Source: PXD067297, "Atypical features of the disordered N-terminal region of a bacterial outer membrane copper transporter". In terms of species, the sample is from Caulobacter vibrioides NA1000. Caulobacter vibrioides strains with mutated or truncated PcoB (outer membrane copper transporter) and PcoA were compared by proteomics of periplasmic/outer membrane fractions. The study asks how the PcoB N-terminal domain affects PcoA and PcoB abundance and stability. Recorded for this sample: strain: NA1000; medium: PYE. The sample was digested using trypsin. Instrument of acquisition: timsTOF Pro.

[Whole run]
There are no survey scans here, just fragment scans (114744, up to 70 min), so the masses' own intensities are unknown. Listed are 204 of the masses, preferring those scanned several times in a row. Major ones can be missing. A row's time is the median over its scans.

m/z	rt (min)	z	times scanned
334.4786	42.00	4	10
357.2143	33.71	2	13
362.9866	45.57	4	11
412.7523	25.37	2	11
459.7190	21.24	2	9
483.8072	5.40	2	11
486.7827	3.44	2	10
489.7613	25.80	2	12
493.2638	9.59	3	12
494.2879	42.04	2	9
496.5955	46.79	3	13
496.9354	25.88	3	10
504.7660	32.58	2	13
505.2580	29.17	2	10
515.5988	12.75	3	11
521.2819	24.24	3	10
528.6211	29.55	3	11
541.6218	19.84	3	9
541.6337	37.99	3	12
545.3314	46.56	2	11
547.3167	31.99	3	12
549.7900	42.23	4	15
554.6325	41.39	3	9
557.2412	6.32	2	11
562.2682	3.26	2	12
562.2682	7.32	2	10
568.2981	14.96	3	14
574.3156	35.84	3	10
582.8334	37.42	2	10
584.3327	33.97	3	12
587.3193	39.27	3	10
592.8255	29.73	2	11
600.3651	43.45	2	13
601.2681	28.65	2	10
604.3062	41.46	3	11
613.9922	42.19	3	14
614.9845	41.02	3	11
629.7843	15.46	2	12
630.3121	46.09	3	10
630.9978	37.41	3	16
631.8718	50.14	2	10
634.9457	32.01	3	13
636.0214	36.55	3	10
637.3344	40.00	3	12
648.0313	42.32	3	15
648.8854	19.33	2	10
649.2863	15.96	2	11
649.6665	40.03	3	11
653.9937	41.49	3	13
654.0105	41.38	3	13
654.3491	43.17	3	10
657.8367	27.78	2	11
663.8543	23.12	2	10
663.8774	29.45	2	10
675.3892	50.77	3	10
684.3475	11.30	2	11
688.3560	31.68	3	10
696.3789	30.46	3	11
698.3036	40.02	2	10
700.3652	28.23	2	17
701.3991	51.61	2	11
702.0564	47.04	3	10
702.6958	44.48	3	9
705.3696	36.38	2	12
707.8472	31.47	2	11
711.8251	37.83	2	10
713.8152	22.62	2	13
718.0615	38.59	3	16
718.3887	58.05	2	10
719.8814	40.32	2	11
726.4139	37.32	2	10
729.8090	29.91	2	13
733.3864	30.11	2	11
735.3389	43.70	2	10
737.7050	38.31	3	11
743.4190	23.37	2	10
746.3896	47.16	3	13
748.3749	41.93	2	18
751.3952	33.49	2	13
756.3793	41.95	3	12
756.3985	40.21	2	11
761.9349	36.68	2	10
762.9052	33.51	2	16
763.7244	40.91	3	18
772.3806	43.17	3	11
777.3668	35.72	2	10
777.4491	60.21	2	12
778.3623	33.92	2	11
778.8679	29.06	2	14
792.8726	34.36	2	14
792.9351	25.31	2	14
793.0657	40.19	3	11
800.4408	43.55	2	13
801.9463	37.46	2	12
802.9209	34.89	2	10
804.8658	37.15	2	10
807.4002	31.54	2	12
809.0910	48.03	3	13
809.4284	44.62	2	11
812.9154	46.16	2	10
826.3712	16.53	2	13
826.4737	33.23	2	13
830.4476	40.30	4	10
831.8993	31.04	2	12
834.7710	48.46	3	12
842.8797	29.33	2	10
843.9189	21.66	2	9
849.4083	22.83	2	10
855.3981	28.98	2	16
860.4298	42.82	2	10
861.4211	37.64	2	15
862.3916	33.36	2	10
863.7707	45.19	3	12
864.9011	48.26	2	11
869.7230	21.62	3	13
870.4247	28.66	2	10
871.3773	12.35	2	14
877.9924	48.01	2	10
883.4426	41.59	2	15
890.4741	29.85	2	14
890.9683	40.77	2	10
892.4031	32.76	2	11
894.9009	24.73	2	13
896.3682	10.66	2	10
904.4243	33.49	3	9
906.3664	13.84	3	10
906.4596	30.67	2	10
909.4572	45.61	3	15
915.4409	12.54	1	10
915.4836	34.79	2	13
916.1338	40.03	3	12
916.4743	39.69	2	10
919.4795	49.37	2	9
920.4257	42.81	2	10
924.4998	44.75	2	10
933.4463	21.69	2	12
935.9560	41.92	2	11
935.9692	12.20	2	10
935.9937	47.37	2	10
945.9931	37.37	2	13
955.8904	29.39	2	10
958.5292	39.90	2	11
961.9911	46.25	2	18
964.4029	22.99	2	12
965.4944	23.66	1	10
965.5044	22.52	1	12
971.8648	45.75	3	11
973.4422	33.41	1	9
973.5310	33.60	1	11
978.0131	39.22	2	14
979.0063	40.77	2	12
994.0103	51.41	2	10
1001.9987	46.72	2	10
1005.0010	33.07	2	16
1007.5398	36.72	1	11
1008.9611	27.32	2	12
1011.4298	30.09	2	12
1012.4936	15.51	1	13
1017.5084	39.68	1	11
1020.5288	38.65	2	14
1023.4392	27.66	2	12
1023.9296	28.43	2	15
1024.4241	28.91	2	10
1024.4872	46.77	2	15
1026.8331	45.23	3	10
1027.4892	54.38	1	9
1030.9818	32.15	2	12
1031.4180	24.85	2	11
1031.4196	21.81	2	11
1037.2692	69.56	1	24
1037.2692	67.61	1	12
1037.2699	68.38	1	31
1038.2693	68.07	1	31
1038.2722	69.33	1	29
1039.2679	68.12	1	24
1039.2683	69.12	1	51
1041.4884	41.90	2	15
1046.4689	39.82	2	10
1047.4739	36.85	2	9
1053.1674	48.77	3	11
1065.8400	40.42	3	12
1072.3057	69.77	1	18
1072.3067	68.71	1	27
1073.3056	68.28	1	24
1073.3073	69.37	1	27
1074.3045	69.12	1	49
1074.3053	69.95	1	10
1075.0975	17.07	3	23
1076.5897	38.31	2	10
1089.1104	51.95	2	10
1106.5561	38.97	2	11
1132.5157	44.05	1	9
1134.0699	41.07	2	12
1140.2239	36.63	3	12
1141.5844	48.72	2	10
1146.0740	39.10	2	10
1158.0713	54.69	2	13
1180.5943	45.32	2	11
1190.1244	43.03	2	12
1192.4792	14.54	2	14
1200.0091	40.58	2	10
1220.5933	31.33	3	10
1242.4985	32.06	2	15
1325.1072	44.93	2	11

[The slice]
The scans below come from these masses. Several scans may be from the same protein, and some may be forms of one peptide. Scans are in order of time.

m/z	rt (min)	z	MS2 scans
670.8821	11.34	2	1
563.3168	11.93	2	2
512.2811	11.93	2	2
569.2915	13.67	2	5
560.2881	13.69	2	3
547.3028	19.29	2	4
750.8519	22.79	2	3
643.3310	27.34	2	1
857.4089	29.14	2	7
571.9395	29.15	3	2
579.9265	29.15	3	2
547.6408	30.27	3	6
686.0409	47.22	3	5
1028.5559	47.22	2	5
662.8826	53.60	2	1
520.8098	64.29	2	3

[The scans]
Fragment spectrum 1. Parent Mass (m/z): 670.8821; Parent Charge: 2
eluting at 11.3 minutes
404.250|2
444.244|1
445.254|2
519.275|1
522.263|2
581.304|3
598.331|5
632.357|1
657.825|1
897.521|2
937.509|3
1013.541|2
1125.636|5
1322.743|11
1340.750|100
Labelled peaks: 404.250 = y_4, 444.244 = b_4, 519.275 = y_5, 581.304 = b_5, 632.357 = y_6, 897.521 = y_8, 937.509 = b_8, 1125.636 = y_10, 1340.750 = p
Ranked matches:
  SKLDHKLDGTVK | 0.90
From: Long-chain fatty acid transport protein (CCNA_02179, A0A0H3CA13)

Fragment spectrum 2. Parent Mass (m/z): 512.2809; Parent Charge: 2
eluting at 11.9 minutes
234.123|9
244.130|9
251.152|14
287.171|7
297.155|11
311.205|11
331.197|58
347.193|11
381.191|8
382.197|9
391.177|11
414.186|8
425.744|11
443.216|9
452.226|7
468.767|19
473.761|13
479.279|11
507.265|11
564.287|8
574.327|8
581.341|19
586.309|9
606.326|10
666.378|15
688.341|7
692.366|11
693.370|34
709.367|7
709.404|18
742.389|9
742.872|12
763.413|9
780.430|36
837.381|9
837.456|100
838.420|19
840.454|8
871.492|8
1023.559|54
Labelled peaks: 244.130 = b_3, 251.152 = internal LH, 297.155 = b_4-H2O, 331.197 = y_3, 347.193 = b_7++, 468.767 = y_9++, 581.341 = y_5, 692.366 = y_6-NH3, 693.370 = b_7, 709.404 = y_6, 763.413 = y_7-NH3, 780.430 = y_7, 837.456 = y_8, 1023.559 = p
Ranked matches:
  SVGAQLHPSK | 0.99
From: Long-chain fatty acid transport protein (CCNA_02179, A0A0H3CA13)

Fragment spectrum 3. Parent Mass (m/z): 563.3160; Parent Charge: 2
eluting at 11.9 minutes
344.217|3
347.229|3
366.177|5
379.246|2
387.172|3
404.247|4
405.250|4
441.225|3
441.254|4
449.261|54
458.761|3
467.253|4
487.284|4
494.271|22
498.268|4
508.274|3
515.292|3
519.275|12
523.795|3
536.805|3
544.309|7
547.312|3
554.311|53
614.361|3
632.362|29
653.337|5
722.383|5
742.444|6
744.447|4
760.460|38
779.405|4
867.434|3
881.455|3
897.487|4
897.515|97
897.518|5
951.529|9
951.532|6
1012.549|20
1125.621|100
Compared with scan 1, this peptide measures about 215.13 Da lighter. The peaks in common include that scan's y_4, y_5, y_6 and y_8. Moved by the same mass: that scan's b_5 to 366.177 (b_3 here), b_8 to 722.383 (b_6 here).
Labelled peaks: 347.229 = y_3, 366.177 = b_3, 379.246 = internal HKL, 404.247 = y_4, 449.261 = y_8++, 494.271 = b_4, 519.275 = y_5, 554.311 = p-H2O++, 632.362 = y_6, 722.383 = b_6, 742.444 = y_7-H2O, 760.460 = y_7, 779.405 = b_7, 897.515 = y_8, 1012.549 = y_9, 1125.621 = p
Ranked matches:
  LDHKLDGTVK | 0.99
From: Long-chain fatty acid transport protein (CCNA_02179, A0A0H3CA13)

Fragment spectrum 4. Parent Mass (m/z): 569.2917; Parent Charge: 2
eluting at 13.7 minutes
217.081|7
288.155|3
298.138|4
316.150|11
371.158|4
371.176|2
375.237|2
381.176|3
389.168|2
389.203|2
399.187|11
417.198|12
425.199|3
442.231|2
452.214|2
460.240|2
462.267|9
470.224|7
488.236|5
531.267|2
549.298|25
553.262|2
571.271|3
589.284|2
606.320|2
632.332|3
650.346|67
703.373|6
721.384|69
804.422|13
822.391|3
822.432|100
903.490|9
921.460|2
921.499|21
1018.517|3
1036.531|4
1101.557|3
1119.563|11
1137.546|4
Labelled peaks: 217.081 = b_2, 288.155 = a_3, 298.138 = b_3-H2O, 316.150 = b_3, 375.237 = y_3, 389.203 = a_4, 399.187 = b_4-H2O, 417.198 = b_4, 460.240 = a_5, 462.267 = y_4, 470.224 = b_5-H2O, 488.236 = b_5, 549.298 = y_5, 571.271 = b_6-H2O, 589.284 = b_6, 632.332 = y_6-H2O, 650.346 = y_6, 703.373 = y_7-H2O, 721.384 = y_7, 804.422 = y_8-H2O, 822.432 = y_8, 903.490 = y_9-H2O, 921.499 = y_9, 1018.517 = y_10-H2O, 1036.531 = y_10
Ranked matches:
  TDVTATSSTVR | 0.99
From: Long-chain fatty acid transport protein (CCNA_02179, A0A0H3CA13)

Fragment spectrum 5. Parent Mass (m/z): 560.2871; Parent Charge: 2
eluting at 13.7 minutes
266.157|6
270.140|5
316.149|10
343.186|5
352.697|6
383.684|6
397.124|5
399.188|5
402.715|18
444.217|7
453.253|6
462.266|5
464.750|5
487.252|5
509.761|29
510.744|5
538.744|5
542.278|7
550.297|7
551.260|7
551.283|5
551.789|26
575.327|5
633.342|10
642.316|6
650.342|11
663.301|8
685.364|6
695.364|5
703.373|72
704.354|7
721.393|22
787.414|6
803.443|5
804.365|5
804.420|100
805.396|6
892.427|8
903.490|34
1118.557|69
Labelled peaks: none made
Ranked matches: unidentified

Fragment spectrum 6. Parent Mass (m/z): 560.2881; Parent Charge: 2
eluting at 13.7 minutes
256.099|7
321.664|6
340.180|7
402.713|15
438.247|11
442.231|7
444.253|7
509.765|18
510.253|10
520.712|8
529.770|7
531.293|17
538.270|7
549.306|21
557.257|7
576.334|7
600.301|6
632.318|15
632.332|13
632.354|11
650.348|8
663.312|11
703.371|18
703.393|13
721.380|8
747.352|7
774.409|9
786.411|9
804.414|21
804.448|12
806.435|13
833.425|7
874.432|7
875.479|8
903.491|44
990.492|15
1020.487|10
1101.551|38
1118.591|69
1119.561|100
Labelled peaks: 402.713 = y_8++, 444.253 = y_4, 509.765 = y_10++, 531.293 = y_5, 632.332 = y_6, 703.371 = y_7, 786.411 = y_8-H2O, 804.414 = y_8, 903.491 = y_9, 1119.561 = p
Ranked matches:
  TDVTATSST[Dehydrated]VR | 0.40
  TDVTATSS[Dehydrated]TVR | 0.30
  TDVTAT[Dehydrated]SSTVR | 0.05
  TDVTATS[Dehydrated]STVR | 0.05
Same sequence; the site is what is uncertain.
From: Long-chain fatty acid transport protein (CCNA_02179, A0A0H3CA13)

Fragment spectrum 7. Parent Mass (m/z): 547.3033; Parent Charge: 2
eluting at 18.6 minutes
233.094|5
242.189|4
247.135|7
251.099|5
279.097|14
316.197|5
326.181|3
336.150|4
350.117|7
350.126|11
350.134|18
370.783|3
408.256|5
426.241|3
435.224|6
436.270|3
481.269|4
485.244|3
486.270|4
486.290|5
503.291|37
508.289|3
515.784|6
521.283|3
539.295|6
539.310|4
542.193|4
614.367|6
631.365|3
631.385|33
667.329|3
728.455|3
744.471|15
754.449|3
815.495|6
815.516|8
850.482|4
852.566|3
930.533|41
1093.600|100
Labelled peaks: 251.099 = a_2, 279.097 = b_2, 316.197 = y_5++, 350.134 = b_3, 408.256 = y_7++, 486.270 = y_4-NH3, 503.291 = y_4, 614.367 = y_5-NH3, 631.385 = y_5, 744.471 = y_6, 815.516 = y_7, 930.533 = y_8, 1093.600 = p
Ranked matches:
  YDALKSQLR | 0.99
From: Long-chain fatty acid transport protein (CCNA_02179, A0A0H3CA13)

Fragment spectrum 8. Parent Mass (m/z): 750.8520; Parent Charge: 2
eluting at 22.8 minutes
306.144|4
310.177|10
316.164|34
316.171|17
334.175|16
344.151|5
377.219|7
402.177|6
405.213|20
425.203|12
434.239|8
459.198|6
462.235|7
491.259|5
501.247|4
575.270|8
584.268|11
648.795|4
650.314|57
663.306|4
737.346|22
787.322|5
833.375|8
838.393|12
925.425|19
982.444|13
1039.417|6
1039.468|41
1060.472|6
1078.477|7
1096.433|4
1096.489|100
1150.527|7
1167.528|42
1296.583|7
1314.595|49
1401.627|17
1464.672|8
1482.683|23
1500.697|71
Labelled peaks: 306.144 = internal SFA, 310.177 = y_2, 316.164 = b_3-H2O, 334.175 = b_3, 377.219 = a_4, 405.213 = b_4, 425.203 = y_3, 434.239 = a_5, 462.235 = b_5, 501.247 = b_6-H2O, 584.268 = y_12++, 648.795 = y_13-H2O++, 650.314 = y_5, 663.306 = b_8, 737.346 = y_6, 833.375 = b_10-H2O, 838.393 = y_7, 925.425 = y_8, 982.444 = y_9, 1039.468 = y_10, 1078.477 = y_11-H2O, 1096.489 = y_11, 1167.528 = y_12, 1296.583 = y_13-H2O, 1314.595 = y_13, 1401.627 = y_14, 1500.697 = p
Ranked matches:
  VSFAGGGSTSPQDYK | 0.99
From: Long-chain fatty acid transport protein (CCNA_02179, A0A0H3CA13)

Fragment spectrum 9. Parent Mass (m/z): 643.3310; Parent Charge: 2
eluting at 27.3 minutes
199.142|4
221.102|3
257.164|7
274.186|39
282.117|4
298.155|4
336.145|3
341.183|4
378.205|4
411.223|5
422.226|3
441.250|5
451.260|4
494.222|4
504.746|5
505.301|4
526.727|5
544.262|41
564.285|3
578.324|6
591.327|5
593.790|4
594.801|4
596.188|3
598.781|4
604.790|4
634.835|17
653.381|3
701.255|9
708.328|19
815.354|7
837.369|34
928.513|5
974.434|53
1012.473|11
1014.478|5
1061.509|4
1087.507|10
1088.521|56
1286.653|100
Labelled peaks: 199.142 = b_2, 257.164 = y_2-NH3, 274.186 = y_2, 544.262 = y_9++, 578.324 = b_5, 593.790 = y_10++, 708.328 = y_6, 837.369 = y_7, 974.434 = y_8, 1012.473 = b_9, 1087.507 = y_9
Ranked matches:
  VVLHEGDFDVR | 0.99
From: SOUL domain heme-binding protein (CCNA_02632, A0A0H3C9K4)

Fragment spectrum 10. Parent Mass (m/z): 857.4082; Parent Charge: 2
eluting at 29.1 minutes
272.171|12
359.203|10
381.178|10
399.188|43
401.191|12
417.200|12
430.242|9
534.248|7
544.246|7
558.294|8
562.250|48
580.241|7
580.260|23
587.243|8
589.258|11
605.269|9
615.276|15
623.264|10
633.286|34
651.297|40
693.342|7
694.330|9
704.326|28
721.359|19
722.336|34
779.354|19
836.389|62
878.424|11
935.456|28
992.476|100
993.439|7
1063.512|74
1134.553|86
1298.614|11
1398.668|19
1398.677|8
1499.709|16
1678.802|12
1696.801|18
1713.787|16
Labelled peaks: 272.171 = y_2, 359.203 = y_3, 399.188 = b_4-H2O, 417.200 = b_4, 430.242 = y_4, 558.294 = y_5, 562.250 = b_5-H2O, 580.260 = b_5, 633.286 = b_6-H2O, 651.297 = b_6, 704.326 = b_7-H2O, 721.359 = y_6, 722.336 = b_7, 779.354 = b_8, 836.389 = y_7, 878.424 = b_9, 935.456 = y_8, 992.476 = y_9, 1063.512 = y_10, 1134.553 = y_11, 1398.668 = y_13, 1499.709 = y_14
Ranked matches:
  DVTTYAAGVDYQASPR | 0.99
From: Long-chain fatty acid transport protein (CCNA_02179, A0A0H3CA13)

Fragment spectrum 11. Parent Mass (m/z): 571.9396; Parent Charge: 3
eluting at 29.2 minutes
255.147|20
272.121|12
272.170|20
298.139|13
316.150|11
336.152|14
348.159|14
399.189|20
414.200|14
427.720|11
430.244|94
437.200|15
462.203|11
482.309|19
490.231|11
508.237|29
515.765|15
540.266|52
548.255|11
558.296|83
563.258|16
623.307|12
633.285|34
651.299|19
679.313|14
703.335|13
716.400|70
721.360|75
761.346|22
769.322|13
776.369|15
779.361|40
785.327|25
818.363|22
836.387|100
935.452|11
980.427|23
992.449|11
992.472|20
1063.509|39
Same neutral mass as scan 10, at another charge and at about the same time. Shared peaks include that scan's y_2, y_4, y_5, y_6, y_7, y_8, y_9 and y_10.
Labelled peaks: 255.147 = y_2-NH3, 272.121 = internal GVD, 272.170 = y_2, 298.139 = b_3-H2O, 316.150 = b_3, 336.152 = internal TYA, 399.189 = b_4-H2O, 430.244 = y_4, 437.200 = internal TTYA, 558.296 = y_5, 633.285 = b_6-H2O, 651.299 = b_6, 721.360 = y_6, 761.346 = b_8-H2O, 779.361 = b_8, 818.363 = y_7-H2O, 836.387 = y_7, 935.452 = y_8, 992.472 = y_9, 1063.509 = y_10
Ranked matches:
  DVTTYAAGVDYQASPR | 0.99
From: Long-chain fatty acid transport protein (CCNA_02179, A0A0H3CA13)

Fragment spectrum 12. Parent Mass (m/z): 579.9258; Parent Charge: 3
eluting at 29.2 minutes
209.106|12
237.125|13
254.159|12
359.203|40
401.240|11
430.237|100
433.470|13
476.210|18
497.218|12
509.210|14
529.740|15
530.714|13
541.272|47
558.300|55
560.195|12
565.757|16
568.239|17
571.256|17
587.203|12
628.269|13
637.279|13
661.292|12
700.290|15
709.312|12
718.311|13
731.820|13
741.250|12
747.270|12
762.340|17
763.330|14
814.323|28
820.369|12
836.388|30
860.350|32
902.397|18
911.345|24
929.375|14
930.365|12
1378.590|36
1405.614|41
Labelled peaks: 254.159 = y_2-H2O, 359.203 = y_3, 430.237 = y_4, 541.272 = y_5-NH3, 558.300 = y_5, 661.292 = y_12++, 762.340 = y_14++, 860.350 = y_7, 1405.614 = y_13-NH3
Ranked matches:
  DVTTYAAGVDYQASPR, carrying an aluminium ion in place of three protons (+23.958 Da) at an undetermined site | 0.40
From: Long-chain fatty acid transport protein (CCNA_02179, A0A0H3CA13), if the peptide is right

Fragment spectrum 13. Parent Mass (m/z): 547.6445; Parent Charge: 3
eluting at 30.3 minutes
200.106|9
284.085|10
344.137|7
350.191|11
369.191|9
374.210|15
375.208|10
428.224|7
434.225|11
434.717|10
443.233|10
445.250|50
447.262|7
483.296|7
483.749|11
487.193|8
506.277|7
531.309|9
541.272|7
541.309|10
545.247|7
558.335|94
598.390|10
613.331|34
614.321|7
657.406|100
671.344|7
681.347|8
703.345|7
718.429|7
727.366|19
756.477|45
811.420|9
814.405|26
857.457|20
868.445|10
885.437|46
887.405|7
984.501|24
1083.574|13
Labelled peaks: 374.210 = y_4, 428.224 = y_5-NH3, 434.225 = b_9-H2O++, 434.717 = b_9-NH3++, 443.233 = b_9++, 445.250 = y_5, 483.749 = b_10-H2O++, 541.309 = b_5, 558.335 = y_6, 657.406 = y_7, 727.366 = b_7, 756.477 = y_8, 814.405 = b_8, 885.437 = b_9, 984.501 = b_10, 1083.574 = b_11
Ranked matches:
  LRGDVEGSAVVLAAGAR | 0.90
From: Long-chain fatty acid transport protein (CCNA_02179, A0A0H3CA13)

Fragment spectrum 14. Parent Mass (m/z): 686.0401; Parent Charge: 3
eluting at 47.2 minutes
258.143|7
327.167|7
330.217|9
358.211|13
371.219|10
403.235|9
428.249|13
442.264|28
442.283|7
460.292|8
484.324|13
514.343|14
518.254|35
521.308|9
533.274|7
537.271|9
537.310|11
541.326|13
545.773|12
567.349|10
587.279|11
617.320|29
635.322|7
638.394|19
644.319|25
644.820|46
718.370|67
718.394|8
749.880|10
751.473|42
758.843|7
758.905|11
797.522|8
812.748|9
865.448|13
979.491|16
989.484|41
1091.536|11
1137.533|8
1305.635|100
Labelled peaks: 258.143 = internal SGL, 327.167 = internal PAAS, 403.235 = y_4, 518.254 = y_5, 541.326 = b_6, 617.320 = y_6, 638.394 = b_7, 644.319 = y_13-H2O++, 644.820 = y_13-NH3++, 718.370 = y_7, 749.880 = y_15-NH3++, 751.473 = b_8, 865.448 = y_8, 979.491 = y_9, 1137.533 = y_11, 1305.635 = y_13
Ranked matches:
  VSGLLAPIPAASNFTVDGQAK | 0.98
From: Long-chain fatty acid transport protein (CCNA_02179, A0A0H3CA13)

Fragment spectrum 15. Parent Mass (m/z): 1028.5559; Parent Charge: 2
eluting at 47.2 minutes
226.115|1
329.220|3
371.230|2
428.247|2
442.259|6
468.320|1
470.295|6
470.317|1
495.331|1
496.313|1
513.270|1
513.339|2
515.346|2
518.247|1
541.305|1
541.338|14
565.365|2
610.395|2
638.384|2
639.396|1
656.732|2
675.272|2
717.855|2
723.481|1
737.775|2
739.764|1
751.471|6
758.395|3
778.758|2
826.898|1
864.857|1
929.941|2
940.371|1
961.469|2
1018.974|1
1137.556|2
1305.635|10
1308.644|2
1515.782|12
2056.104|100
Same neutral mass as scan 14, at another charge and at about the same time. Recurring here: scan 14's b_6, b_7, b_8, y_5, y_11 and y_13.
Labelled peaks: 226.115 = b_3-H2O, 371.230 = internal SGLL, 470.295 = b_5, 513.339 = a_6, 518.247 = y_5, 541.338 = b_6, 610.395 = a_7, 638.384 = b_7, 751.471 = b_8, 758.395 = y_15++, 961.469 = y_9-H2O, 1137.556 = y_11, 1305.635 = y_13, 1515.782 = y_15, 2056.104 = p
Ranked matches:
  VSGLLAPIPAASNFTVDGQAK | 0.90
From: Long-chain fatty acid transport protein (CCNA_02179, A0A0H3CA13)

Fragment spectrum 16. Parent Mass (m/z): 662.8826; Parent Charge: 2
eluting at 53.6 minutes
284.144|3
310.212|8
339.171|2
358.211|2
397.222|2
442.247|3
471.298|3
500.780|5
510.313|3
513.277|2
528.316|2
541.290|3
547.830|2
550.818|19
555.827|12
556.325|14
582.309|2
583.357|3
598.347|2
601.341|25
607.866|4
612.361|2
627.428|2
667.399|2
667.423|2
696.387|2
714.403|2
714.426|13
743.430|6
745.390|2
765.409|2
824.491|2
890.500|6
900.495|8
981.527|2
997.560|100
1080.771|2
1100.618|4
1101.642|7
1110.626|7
Labelled peaks: 310.212 = b_3-H2O, 397.222 = internal LPW, 442.247 = y_8-NH3++, 513.277 = y_5-NH3, 555.827 = y_10++, 556.325 = y_10++ iso1, 601.341 = y_6, 714.426 = y_7, 900.495 = y_8, 997.560 = y_9, 1110.626 = y_10
Ranked matches:
  ITLPWIANLGAR | 0.90
From: Long-chain fatty acid transport protein (CCNA_02179, A0A0H3CA13)

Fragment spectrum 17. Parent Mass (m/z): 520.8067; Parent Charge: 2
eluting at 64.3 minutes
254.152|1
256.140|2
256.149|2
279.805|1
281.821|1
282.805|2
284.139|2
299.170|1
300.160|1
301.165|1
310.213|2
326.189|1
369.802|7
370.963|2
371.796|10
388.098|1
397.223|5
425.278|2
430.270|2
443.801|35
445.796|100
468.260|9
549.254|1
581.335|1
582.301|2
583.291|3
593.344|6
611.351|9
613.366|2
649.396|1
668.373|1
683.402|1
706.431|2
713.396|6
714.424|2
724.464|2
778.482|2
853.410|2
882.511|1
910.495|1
Labelled peaks: 299.170 = y_3-H2O, 300.160 = y_3-NH3, 310.213 = b_3-H2O, 425.278 = b_4, 430.270 = y_4, 593.344 = b_5-H2O, 611.351 = b_5, 706.431 = b_6-H2O, 713.396 = y_6, 910.495 = y_8-NH3
Ranked matches:
  ITLPWIANL | 0.65
From: Long-chain fatty acid transport protein (CCNA_02179, A0A0H3CA13), if the peptide is right

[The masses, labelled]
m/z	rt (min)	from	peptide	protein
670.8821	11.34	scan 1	SKLDHKLDGTVK	Long-chain fatty acid transport protein (A0A0H3CA13)
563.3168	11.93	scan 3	LDHKLDGTVK	Long-chain fatty acid transport protein (A0A0H3CA13)
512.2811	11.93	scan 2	SVGAQLHPSK	Long-chain fatty acid transport protein (A0A0H3CA13)
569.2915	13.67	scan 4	TDVTATSSTVR	Long-chain fatty acid transport protein (A0A0H3CA13)
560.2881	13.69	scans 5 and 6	TDVTATSST[Dehydrated]VR (site uncertain)	Long-chain fatty acid transport protein (A0A0H3CA13)
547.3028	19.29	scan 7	YDALKSQLR	Long-chain fatty acid transport protein (A0A0H3CA13)
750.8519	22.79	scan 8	VSFAGGGSTSPQDYK	Long-chain fatty acid transport protein (A0A0H3CA13)
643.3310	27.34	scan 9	VVLHEGDFDVR	SOUL domain heme-binding protein (A0A0H3C9K4)
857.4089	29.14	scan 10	DVTTYAAGVDYQASPR	Long-chain fatty acid transport protein (A0A0H3CA13)
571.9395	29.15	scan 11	DVTTYAAGVDYQASPR	Long-chain fatty acid transport protein (A0A0H3CA13)
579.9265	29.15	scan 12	DVTTYAAGVDYQASPR and an aluminium ion in place of three protons (+23.958 Da), position not fixed by the fragments (only a guess)	Long-chain fatty acid transport protein (A0A0H3CA13), if the peptide is right
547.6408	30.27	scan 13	LRGDVEGSAVVLAAGAR	Long-chain fatty acid transport protein (A0A0H3CA13)
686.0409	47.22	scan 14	VSGLLAPIPAASNFTVDGQAK	Long-chain fatty acid transport protein (A0A0H3CA13)
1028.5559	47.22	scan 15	VSGLLAPIPAASNFTVDGQAK	Long-chain fatty acid transport protein (A0A0H3CA13)
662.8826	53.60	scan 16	ITLPWIANLGAR	Long-chain fatty acid transport protein (A0A0H3CA13)
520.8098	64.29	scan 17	ITLPWIANL (uncertain)	Long-chain fatty acid transport protein (A0A0H3CA13), if the peptide is right

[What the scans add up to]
- Scans 1, 2, 3, 4, 6, 7, 8, 10, 11, 13, 14, 15 and 16: 10 peptides of Long-chain fatty acid transport protein (CCNA_02179, A0A0H3CA13). These scans cover residues 154-162, 221-230, 240-284, 310-340 and 402-429 of its 432 residues. Scans 12 and 17 may belong here too.